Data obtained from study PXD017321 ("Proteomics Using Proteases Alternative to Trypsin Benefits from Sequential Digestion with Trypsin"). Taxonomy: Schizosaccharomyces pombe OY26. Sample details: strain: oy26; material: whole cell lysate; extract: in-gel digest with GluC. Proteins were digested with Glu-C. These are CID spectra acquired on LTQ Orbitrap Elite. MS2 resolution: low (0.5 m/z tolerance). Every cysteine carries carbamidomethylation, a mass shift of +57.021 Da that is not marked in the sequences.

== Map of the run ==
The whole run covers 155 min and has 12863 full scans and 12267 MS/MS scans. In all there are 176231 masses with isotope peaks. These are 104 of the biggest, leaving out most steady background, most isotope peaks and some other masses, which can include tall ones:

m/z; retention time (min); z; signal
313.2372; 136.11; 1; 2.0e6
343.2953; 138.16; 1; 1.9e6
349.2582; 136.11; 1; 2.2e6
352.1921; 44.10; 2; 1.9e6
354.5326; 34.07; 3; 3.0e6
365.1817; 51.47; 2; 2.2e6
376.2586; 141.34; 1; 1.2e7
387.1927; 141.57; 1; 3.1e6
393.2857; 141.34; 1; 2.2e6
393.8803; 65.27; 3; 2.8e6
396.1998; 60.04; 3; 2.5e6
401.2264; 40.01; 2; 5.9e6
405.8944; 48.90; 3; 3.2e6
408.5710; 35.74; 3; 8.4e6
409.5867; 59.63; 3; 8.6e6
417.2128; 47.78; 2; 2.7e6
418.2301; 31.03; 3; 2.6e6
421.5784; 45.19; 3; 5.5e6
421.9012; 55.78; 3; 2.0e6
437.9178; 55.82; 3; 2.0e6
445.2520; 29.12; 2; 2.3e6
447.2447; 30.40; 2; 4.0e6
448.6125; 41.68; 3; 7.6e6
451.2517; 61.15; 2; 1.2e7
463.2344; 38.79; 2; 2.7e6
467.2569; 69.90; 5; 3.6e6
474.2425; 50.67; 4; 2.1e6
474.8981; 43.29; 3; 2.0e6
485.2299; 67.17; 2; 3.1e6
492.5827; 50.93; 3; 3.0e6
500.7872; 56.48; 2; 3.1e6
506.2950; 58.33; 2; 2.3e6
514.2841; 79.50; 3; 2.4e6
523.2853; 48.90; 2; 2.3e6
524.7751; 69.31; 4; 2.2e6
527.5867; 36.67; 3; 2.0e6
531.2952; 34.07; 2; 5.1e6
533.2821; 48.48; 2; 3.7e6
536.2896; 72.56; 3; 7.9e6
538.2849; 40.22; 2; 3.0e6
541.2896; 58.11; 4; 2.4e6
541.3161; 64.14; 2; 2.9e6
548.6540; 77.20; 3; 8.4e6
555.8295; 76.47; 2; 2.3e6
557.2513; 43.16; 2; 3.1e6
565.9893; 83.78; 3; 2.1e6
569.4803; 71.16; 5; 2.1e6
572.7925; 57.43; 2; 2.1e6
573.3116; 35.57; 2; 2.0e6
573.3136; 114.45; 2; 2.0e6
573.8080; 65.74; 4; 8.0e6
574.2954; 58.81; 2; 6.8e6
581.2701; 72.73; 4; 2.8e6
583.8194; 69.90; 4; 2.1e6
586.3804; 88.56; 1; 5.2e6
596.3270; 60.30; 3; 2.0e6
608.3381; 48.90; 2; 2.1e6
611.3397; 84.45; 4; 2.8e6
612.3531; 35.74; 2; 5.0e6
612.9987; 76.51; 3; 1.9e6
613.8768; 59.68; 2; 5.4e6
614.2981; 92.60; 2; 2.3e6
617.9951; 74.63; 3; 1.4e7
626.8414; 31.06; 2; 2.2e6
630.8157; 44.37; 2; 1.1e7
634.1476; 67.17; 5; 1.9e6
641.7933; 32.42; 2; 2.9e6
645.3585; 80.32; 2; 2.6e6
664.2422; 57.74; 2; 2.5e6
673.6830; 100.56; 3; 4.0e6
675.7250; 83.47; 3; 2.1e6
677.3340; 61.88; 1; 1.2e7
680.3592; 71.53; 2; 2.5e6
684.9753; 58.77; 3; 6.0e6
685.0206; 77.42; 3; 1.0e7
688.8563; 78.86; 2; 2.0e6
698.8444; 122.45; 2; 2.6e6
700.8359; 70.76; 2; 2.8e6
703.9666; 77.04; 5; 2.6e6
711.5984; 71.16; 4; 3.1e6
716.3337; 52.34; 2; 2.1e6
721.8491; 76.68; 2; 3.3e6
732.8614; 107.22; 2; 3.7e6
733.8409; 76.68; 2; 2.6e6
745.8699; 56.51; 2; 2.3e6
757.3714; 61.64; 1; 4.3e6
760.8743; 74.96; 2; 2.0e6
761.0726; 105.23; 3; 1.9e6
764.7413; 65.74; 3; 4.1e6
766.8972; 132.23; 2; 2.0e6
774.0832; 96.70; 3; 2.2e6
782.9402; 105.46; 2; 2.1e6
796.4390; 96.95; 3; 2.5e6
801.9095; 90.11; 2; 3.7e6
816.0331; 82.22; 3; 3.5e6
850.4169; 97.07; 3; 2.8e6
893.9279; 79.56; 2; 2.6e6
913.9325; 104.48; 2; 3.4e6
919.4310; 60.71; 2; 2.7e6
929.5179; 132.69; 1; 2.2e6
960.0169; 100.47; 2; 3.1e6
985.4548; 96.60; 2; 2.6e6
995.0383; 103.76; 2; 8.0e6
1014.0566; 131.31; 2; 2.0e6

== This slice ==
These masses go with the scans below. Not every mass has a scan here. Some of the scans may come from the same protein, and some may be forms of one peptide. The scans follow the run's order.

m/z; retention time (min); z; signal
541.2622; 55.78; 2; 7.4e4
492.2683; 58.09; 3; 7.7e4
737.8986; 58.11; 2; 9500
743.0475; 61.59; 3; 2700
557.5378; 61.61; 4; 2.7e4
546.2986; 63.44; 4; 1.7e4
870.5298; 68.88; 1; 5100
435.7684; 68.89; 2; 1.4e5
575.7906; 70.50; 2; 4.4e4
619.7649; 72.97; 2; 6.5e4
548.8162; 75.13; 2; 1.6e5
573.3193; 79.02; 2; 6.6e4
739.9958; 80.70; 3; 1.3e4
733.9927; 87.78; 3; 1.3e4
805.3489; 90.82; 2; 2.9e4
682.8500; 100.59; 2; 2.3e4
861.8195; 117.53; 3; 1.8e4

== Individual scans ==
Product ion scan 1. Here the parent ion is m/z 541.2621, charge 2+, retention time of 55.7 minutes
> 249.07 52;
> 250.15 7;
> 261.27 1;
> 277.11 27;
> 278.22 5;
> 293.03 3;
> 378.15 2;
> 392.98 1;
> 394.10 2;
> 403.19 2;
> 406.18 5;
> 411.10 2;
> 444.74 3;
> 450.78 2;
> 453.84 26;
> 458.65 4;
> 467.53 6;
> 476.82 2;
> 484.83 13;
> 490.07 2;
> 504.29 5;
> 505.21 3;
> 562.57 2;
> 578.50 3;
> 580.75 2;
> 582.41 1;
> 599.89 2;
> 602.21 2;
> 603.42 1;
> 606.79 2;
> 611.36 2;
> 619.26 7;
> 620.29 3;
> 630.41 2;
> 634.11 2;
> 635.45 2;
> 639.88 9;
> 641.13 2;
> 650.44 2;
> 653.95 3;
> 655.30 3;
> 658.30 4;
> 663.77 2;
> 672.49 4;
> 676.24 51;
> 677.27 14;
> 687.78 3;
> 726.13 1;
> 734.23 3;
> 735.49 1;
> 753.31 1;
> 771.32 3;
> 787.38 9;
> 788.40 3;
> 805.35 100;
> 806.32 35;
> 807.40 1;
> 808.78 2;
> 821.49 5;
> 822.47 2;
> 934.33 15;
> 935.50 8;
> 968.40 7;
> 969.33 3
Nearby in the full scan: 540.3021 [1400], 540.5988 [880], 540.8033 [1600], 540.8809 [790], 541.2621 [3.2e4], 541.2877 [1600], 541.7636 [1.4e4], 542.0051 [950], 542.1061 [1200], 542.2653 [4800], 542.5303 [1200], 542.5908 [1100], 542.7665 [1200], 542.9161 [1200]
Fragment assignments: 805.35 is y7 | 249.07 is a2 | 676.24 is y6 | 806.32 is y7 M+1 | 277.11 is b2 | 934.33 is b8 | 677.27 is y6 M+1 | 484.83 is y8^2+ | 787.38 is y7-H2O | 935.50 is b8 M+1 | 968.40 is y8 | 619.26 is y5 | 406.18 is b3 | 821.49 is b7 | 504.29 is y4 | 658.30 is y6-H2O | 620.29 is y5 M+1 | 734.23 is b6 | 969.33 is y8 M+1 | 403.19 is y7^2+ | 822.47 is b7 M+1
Putative IDs:
- LYEGDRSLE | 99%

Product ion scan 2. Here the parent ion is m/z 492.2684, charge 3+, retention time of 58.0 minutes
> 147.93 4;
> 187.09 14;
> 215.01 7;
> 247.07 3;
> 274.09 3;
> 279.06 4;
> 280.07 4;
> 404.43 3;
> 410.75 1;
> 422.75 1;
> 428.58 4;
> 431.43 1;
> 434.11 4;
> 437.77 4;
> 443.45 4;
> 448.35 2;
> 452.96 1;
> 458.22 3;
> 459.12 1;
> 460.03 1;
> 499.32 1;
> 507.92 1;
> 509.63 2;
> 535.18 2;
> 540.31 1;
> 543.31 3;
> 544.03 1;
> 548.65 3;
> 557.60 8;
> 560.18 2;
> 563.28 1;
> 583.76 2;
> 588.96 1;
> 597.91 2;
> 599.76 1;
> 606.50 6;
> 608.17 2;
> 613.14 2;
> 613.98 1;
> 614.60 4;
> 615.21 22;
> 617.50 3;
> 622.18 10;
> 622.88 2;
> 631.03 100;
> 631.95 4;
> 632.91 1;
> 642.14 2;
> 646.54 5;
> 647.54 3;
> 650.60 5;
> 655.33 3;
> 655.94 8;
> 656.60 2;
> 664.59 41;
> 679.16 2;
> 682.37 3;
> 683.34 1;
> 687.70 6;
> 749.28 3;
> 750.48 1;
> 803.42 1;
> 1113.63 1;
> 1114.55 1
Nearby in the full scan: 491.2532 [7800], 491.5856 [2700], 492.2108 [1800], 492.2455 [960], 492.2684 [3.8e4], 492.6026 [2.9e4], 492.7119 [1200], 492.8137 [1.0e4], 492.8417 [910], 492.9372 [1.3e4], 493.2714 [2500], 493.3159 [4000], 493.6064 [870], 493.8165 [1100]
Fragment assignments: 631.03 is y11^2+ | 664.59 is b12^2+ | 615.21 is b11^2+ | 187.09 is a2 | 622.18 is y11-H2O^2+ or y11-NH3^2+ | 557.60 is b10^2+ | 215.01 is b2 | 646.54 is b6 | 147.93 is y1 | 458.22 is y4 | 247.07 is y2 | 655.33 is b12-H2O^2+ | 459.12 is y4 M+1
Putative IDs:
- TLGKVFKNEPNVE | 99%

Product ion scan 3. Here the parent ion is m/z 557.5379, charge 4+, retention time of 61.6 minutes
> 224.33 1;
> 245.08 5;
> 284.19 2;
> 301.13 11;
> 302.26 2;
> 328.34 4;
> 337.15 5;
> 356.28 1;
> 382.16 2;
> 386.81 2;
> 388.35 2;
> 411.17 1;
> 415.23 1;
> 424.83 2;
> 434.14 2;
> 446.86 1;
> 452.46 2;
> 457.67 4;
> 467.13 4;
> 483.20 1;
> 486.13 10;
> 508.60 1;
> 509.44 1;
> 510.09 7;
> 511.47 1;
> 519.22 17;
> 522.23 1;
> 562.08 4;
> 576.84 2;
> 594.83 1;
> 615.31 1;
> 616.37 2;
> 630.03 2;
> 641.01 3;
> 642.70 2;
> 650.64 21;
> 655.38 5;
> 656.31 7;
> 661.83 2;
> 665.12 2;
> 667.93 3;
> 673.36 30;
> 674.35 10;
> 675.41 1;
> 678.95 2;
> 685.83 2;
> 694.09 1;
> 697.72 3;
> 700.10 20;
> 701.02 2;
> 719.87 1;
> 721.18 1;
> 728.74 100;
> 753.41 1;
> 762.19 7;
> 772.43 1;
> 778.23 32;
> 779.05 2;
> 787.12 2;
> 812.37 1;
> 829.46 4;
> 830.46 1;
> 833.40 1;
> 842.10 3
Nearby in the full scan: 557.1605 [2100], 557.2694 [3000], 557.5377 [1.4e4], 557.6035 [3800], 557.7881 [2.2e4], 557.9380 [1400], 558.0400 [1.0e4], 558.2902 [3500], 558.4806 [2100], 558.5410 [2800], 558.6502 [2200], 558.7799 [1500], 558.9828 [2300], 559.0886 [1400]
Fragment assignments: 728.74 is b12^2+ | 778.23 is b13^2+ | 673.36 is y5 | 650.64 is b10^2+ | 700.10 is b11^2+ | 519.22 is b13^3+ | 674.35 is y5 M+1 | 337.15 is y5^2+ | 655.38 is y5-H2O | 245.08 is y2 | 829.46 is y7 | 328.34 is a3 | 842.10 is b14^2+ | 830.46 is y7 M+1
Putative IDs:
- IIEKRDHPYFVGVQYHPE | 99%

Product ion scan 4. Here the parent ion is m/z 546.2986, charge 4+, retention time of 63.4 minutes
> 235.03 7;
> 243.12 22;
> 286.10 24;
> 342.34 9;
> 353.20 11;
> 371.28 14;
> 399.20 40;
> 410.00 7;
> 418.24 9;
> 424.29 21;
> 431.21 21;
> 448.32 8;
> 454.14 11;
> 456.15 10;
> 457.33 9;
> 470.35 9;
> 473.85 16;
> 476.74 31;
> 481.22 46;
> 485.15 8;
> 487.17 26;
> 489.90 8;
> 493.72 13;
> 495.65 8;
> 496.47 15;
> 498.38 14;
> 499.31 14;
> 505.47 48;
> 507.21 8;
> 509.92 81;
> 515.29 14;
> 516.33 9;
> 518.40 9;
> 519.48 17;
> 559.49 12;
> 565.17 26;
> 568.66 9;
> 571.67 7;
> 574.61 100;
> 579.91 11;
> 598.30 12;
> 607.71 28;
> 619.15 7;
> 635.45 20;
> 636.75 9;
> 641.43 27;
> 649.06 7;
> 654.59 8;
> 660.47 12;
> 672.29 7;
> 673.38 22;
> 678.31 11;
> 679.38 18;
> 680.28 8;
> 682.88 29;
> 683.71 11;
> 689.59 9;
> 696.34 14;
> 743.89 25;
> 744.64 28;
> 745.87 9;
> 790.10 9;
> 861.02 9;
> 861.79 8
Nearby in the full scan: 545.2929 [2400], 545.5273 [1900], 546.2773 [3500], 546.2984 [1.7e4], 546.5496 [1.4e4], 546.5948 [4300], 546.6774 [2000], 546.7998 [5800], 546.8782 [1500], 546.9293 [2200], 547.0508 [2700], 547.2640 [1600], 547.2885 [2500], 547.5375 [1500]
Fragment assignments: 509.92 is y9-H2O^2+ | 682.88 is y12^2+ | 743.89 is b13^2+ | 243.12 is b4^2+ | 679.38 is y6-NH3 or b18^3+ | 473.85 is b8^2+ | 696.34 is y6 | 678.31 is y6-H2O | 353.20 is b3-NH3 | 861.02 is b15^2+ | 485.15 is b4 | 619.15 is y11^2+ | 410.00 is b7^2+
Putative IDs:
- RRGDYLGKTVQIVPHVTNE | 99%

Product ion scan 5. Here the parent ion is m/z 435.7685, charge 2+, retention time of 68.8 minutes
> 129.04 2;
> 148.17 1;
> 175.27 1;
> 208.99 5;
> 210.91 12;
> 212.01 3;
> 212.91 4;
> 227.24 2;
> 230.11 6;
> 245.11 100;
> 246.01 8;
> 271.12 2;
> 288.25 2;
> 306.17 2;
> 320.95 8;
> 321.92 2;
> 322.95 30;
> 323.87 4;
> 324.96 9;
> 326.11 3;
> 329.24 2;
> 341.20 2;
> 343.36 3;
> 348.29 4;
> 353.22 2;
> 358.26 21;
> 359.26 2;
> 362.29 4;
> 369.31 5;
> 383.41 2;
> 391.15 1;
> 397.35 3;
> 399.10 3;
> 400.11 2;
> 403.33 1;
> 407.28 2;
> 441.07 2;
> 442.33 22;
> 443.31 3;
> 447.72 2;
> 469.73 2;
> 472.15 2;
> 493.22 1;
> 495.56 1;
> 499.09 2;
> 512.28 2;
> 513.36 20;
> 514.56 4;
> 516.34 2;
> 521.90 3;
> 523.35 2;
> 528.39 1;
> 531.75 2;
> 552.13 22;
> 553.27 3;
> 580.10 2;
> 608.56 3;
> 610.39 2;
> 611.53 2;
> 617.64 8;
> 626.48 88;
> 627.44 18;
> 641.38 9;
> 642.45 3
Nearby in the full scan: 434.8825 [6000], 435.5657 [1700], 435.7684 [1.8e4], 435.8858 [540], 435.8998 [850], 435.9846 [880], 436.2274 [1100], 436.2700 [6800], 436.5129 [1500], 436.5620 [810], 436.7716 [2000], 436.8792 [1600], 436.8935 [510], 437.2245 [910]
Fragment assignments: 245.11 is y2 | 626.48 is b6 | 442.33 is b4 | 358.26 is y3 | 513.36 is b5 | 627.44 is b6 M+1 | 641.38 is y6 | 230.11 is b2 | 514.56 is b5 M+1 | 343.36 is b3 | 443.31 is b4 M+1 | 642.45 is y6 M+1 | 359.26 is y3 M+1
Putative IDs:
- TKLVALPE | 99%

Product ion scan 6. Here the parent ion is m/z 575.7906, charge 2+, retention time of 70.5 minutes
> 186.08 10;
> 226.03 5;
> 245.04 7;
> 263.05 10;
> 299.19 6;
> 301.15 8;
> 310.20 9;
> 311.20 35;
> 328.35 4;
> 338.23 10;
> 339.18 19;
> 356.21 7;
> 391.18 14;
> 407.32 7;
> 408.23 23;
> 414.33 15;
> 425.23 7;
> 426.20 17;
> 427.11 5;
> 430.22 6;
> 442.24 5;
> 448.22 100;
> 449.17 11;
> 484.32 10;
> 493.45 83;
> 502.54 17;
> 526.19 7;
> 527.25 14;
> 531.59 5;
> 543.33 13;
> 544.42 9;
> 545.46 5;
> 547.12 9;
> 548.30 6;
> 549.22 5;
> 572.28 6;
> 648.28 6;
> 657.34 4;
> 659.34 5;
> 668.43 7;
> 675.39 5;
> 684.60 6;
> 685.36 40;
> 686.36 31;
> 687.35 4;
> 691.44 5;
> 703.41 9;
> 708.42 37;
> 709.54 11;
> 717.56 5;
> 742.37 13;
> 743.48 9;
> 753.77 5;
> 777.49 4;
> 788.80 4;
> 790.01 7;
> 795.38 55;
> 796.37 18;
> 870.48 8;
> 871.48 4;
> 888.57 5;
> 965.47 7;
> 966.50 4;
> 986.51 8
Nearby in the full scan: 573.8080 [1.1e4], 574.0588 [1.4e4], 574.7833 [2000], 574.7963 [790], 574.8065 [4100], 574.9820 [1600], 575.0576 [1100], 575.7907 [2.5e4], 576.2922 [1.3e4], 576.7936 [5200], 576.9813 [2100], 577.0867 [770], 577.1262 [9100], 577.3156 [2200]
Fragment assignments: 448.22 is y4 | 795.38 is y7 | 685.36 is b7-H2O | 708.42 is y6 | 339.18 is b4-NH3 | 796.37 is y7 M+1 | 426.20 is b5-NH3 | 391.18 is y3 | 742.37 is b8-H2O | 543.33 is y5-H2O | 449.17 is y4 M+1 | 709.54 is y6 M+1 | 338.23 is b4-H2O | 263.05 is y2 | 186.08 is b2 | 703.41 is b7 | 870.48 is b9-H2O | 986.51 is b10-NH3 | 356.21 is b4 | 965.47 is y9 | 425.23 is b5-H2O | 245.04 is y2-H2O | 430.22 is y4-H2O | 572.28 is b6-H2O | 226.03 is b3-NH3 | 427.11 is b5-NH3 M+1 | 675.39 is a7 | 888.57 is b9 | 966.50 is y9 M+1
Putative IDs:
- QGGISFIGKDE | 99%

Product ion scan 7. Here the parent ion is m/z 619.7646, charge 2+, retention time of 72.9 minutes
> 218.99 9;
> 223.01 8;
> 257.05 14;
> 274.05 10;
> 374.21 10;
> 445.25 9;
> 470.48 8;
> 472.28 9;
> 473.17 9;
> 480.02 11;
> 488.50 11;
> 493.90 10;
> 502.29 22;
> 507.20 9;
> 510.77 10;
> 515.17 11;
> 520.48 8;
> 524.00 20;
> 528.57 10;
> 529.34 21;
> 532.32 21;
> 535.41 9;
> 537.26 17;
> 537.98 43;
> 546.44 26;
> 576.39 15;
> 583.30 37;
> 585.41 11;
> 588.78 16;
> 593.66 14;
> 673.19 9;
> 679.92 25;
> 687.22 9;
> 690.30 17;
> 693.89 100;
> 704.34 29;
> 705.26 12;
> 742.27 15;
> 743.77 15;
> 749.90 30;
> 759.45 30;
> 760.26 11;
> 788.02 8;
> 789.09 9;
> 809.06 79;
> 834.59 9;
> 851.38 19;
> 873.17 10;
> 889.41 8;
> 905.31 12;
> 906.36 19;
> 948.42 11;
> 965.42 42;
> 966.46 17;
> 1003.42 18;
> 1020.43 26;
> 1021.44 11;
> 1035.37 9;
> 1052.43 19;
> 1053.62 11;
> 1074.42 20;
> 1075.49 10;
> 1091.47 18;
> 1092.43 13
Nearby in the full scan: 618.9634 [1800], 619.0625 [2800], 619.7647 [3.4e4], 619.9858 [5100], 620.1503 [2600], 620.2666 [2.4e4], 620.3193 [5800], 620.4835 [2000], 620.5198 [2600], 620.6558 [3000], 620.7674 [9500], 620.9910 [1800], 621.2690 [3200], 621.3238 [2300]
Fragment assignments: 965.42 is y8 | 759.45 is b6 | 704.34 is y6 | 1020.43 is b8 | 1074.42 is b9-NH3 | 906.36 is b7 | 851.38 is y7 | 1052.43 is y9 | 1091.47 is b9 | 1003.42 is b8-NH3 | 966.46 is y8 M+1 | 742.27 is b6-NH3 | 1092.43 is b9 M+1 | 705.26 is y6 M+1 | 1021.44 is b8 M+1 | 1053.62 is y9 M+1 | 760.26 is b6 M+1 | 948.42 is y8-NH3 | 274.05 is b2 | 1075.49 is b9-NH3 M+1 | 507.20 is a4 | 218.99 is y2 | 889.41 is b7-NH3
Putative IDs:
- WSNFSHFNAE | 99%

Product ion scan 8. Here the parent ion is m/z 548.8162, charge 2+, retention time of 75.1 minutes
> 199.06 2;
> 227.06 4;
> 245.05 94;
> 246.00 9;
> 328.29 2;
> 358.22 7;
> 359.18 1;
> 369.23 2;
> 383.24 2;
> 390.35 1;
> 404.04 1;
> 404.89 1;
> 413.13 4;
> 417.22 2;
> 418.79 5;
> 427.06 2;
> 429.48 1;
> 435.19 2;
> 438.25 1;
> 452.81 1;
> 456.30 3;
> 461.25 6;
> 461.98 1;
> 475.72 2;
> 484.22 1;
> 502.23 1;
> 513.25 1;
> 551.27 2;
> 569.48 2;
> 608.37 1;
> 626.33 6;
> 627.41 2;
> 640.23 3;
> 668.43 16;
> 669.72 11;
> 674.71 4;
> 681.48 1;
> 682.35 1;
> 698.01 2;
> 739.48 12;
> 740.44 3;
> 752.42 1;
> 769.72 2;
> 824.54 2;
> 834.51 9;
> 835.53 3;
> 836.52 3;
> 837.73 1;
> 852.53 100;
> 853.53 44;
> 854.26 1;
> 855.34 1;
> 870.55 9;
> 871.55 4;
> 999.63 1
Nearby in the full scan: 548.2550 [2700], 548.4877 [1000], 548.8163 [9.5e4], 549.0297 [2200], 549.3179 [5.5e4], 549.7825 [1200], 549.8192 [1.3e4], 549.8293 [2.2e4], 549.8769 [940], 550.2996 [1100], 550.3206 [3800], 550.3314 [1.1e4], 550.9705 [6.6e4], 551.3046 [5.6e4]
Relative to scan 5, this peptide measures about 226.10 Da heavier. Recurring here: that scan's y2 and y3. Shifted by that mass: that scan's b2 to 456.30 (b4 here), b3 to 569.48 (b5 here), b4 to 668.43 (b6 here), b5 to 739.48 (b7 here), b6 to 852.53 (b8 here).
Fragment assignments: 852.53 is b8 | 245.05 is y2 | 853.53 is b8 M+1 | 668.43 is b6 | 739.48 is b7 | 834.51 is b8-H2O | 870.55 is y8 | 358.22 is y3 | 871.55 is y8 M+1 | 456.30 is b4 | 740.44 is b7 M+1 | 569.48 is b5 | 199.06 is a2 | 359.18 is y3 M+1
Putative IDs:
- PETKLVALPE | 99%

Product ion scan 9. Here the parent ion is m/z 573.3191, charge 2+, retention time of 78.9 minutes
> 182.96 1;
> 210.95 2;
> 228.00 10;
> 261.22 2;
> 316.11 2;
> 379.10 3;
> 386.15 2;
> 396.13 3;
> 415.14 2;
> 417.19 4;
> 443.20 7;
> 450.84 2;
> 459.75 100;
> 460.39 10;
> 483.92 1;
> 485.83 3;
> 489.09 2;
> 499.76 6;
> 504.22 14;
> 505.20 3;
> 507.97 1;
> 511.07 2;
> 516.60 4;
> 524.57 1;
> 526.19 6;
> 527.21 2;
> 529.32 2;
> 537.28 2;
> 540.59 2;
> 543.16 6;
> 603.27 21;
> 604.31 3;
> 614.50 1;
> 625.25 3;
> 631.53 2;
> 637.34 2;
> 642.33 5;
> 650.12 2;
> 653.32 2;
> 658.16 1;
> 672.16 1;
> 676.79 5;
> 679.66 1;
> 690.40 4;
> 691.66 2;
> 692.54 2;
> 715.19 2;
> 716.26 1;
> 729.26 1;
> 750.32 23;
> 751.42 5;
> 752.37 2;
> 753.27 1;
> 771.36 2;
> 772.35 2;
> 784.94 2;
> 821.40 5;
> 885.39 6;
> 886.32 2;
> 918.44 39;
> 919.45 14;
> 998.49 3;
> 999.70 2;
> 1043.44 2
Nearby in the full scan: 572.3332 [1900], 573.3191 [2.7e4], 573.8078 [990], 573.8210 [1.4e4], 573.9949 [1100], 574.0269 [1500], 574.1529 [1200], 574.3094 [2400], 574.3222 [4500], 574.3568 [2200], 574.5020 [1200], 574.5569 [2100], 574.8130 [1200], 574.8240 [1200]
Fragment assignments: 459.75 is y8^2+ | 918.44 is y8 | 750.32 is y6 | 603.27 is y5 | 919.45 is y8 M+1 | 504.22 is y4 | 228.00 is b2 | 885.39 is b8 | 526.19 is b5-NH3 | 543.16 is b5 | 751.42 is y6 M+1 | 821.40 is y7 | 642.33 is b6 | 417.19 is y3 | 604.31 is y5 M+1 | 379.10 is b4-NH3 | 396.13 is b4 | 505.20 is y4 M+1 | 625.25 is b6-NH3 | 998.49 is b9 | 210.95 is b2-NH3 | 261.22 is y2 | 886.32 is b8 M+1 | 527.21 is b5-NH3 M+1
Putative IDs:
- INPAFVSRLE | 99%

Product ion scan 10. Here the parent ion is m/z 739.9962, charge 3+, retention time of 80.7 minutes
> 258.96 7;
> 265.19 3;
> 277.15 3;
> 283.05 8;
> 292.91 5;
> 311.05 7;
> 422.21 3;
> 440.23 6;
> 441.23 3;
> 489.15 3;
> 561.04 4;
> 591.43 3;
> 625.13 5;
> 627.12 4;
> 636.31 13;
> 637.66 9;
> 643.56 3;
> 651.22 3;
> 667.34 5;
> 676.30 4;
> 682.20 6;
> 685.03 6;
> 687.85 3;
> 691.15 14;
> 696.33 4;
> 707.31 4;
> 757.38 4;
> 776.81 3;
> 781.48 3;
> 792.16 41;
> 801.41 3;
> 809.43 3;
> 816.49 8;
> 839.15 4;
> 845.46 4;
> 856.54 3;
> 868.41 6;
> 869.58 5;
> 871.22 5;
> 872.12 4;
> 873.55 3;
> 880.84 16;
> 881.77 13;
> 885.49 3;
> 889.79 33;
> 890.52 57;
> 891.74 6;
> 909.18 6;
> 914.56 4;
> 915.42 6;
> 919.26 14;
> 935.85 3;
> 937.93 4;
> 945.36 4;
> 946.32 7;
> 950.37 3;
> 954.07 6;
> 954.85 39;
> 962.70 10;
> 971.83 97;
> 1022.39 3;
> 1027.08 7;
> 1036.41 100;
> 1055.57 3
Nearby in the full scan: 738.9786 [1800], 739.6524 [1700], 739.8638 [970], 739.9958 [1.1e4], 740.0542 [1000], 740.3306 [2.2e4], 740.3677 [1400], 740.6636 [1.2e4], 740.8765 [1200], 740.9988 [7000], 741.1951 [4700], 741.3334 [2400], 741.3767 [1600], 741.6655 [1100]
Fragment assignments: 1036.41 is y17^2+ or b17^2+ | 971.83 is b16^2+ | 792.16 is b13^2+ | 954.85 is y16^2+ | 889.79 is b15^2+ | 880.84 is b15-H2O^2+ | 919.26 is y15^2+ | 636.31 is y5 | 962.70 is b16-H2O^2+ | 311.05 is b2 | 440.23 is y3 | 707.31 is y6 | 277.15 is y2 | 422.21 is y3-H2O
Putative IDs:
- FYATWCGHCKSLAPVYEE | 90%

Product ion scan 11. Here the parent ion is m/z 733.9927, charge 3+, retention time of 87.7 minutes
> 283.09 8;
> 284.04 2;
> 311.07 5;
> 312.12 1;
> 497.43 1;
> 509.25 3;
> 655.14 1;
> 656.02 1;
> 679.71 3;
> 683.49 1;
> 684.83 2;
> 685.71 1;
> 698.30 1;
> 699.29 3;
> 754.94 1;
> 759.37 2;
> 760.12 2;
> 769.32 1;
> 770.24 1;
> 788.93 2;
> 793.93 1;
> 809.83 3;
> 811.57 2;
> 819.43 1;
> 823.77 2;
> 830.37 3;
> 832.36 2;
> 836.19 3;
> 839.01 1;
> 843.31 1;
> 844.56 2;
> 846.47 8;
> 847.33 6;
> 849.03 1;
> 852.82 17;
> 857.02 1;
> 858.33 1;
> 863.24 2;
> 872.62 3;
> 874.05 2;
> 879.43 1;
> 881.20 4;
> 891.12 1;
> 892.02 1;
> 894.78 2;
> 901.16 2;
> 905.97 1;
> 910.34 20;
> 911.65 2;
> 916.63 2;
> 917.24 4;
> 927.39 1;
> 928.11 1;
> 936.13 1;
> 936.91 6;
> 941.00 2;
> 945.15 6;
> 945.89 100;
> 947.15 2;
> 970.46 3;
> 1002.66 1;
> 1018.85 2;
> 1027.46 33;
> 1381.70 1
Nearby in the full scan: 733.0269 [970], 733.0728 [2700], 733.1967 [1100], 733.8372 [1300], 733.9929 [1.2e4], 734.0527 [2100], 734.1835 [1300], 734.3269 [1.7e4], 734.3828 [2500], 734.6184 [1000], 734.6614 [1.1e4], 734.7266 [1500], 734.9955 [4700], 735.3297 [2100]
Fragment assignments: 945.89 is y15^2+ or b15^2+ | 910.34 is y14^2+ | 852.82 is y13^2+ | 283.09 is a2 | 846.47 is b13^2+ | 509.25 is y4 | 759.37 is y12^2+
Putative IDs:
- FYADWCGYCKRLAPTYE | 99%

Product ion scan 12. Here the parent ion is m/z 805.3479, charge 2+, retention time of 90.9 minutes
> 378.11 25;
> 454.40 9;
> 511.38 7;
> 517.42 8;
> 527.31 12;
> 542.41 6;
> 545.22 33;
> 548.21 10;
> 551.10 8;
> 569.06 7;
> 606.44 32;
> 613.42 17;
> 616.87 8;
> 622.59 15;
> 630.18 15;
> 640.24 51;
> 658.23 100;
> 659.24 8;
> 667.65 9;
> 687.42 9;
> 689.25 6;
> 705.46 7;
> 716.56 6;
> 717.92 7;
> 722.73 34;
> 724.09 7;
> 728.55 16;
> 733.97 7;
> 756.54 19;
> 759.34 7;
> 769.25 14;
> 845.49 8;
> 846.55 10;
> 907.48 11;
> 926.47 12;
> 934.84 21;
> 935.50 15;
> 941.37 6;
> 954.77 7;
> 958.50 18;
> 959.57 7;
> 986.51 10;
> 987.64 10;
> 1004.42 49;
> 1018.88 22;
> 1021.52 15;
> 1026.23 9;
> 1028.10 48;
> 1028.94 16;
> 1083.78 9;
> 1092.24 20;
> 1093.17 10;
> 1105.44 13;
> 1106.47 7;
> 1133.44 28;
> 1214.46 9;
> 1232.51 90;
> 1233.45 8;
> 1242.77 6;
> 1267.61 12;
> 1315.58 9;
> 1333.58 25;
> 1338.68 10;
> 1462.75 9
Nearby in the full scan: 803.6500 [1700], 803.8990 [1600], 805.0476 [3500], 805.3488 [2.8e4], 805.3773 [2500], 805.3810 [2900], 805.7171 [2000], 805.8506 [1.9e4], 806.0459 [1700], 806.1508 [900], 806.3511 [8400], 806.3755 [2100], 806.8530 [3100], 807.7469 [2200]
Fragment assignments: 1232.51 is b12 | 1004.42 is b10 | 606.44 is y5 | 1133.44 is b11 | 378.11 is y3 | 1333.58 is b13 | 1021.52 is y9 | 1105.44 is a11 | 1267.61 is y11 | 907.48 is y8 | 1214.46 is b12-H2O | 1462.75 is b14 | 1315.58 is b13-H2O | 1233.45 is b12 M+1 | 705.46 is y6
Putative IDs:
- SALADMNDSVEVTEE | 99%

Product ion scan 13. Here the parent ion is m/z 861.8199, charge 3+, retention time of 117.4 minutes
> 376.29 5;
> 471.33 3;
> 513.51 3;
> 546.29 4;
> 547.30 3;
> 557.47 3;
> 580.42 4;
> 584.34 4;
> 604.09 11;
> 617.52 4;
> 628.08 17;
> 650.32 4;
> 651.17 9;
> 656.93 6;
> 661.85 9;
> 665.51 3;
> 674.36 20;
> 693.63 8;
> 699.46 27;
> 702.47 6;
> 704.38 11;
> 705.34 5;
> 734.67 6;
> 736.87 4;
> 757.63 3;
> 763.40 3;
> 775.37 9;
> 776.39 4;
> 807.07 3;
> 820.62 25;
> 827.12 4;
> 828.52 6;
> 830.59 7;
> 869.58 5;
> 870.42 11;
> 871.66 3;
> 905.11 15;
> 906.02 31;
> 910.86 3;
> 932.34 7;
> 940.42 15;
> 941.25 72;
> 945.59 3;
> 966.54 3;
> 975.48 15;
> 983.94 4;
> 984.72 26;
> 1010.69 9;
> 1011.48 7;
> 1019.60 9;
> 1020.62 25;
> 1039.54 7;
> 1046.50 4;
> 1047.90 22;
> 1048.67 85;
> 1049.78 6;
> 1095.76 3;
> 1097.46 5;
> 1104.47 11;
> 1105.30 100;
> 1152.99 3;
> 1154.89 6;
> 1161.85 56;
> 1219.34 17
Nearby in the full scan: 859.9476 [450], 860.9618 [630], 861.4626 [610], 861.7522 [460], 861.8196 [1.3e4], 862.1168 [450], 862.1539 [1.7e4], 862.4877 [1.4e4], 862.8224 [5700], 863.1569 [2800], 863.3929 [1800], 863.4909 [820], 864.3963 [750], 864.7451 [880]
Fragment assignments: 699.46 is b21^3+ | 1047.90 is b21^2+ | 674.36 is a6 or b20-H2O^3+ | 905.11 is b17^2+ | 940.42 is b18^2+ | 975.48 is b19-H2O^2+ or b19-NH3^2+ | 1104.47 is b22^2+ | 604.09 is b17^3+ | 704.38 is y7 | 1019.60 is b20^2+ | 775.37 is y8 | 661.85 is b12^2+ | 1010.69 is b20-H2O^2+ | 830.59 is b7 | 702.47 is b6 | 869.58 is b16^2+ | 376.29 is y3 | 705.34 is y7 M+1 | 546.29 is y5 | 776.39 is y8 M+1 | 1046.50 is y21^2+ | 945.59 is y10 | 763.40 is b14^2+ | 471.33 is y4-H2O
Putative IDs:
- YLSKPLKPSPPIFGLVAASAGLLDE | 99%

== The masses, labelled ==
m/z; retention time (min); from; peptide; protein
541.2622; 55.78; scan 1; LYEGDRSLE; SPAC17H9.14c
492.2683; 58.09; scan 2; TLGKVFKNEPNVE; SPAC17H9.14c
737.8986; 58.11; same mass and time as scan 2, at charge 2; TLGKVFKNEPNVE; SPAC17H9.14c
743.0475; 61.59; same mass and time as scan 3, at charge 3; IIEKRDHPYFVGVQYHPE; ura7
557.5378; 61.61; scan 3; IIEKRDHPYFVGVQYHPE; ura7
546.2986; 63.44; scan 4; RRGDYLGKTVQIVPHVTNE; ura7
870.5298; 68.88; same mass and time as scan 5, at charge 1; TKLVALPE; SPBC26H8.11c
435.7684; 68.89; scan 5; TKLVALPE; SPBC26H8.11c
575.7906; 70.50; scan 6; QGGISFIGKDE; ura7
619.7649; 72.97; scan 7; WSNFSHFNAE; ura7
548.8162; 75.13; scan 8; PETKLVALPE; SPBC26H8.11c
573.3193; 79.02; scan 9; INPAFVSRLE; ura7
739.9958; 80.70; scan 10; FYATWCGHCKSLAPVYEE; SPAC17H9.14c
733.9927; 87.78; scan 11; FYADWCGYCKRLAPTYE; SPAC17H9.14c
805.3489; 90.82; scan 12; SALADMNDSVEVTEE; ura7
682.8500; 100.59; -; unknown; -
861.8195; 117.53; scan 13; YLSKPLKPSPPIFGLVAASAGLLDE; ura7

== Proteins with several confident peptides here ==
- Scans 1, 2, 10 and 11: 4 peptides of Protein disulfide-isomerase C17H9.14c (SPAC17H9.14c, O13811). These scans cover residues 46-63, 165-194 and 231-239 of its 359 residues.
- Scans 3, 4, 6, 7, 9, 12 and 13: 7 peptides of CTP synthase (ura7, O42644). These scans cover residues 102-120, 490-510, 517-559 and 569-593 of its 600 residues.
- Scans 5 and 8: 2 peptides of Uncharacterized protein C26H8.11c (SPBC26H8.11c, O74793). These scans cover residues 2-11 of its 175 residues.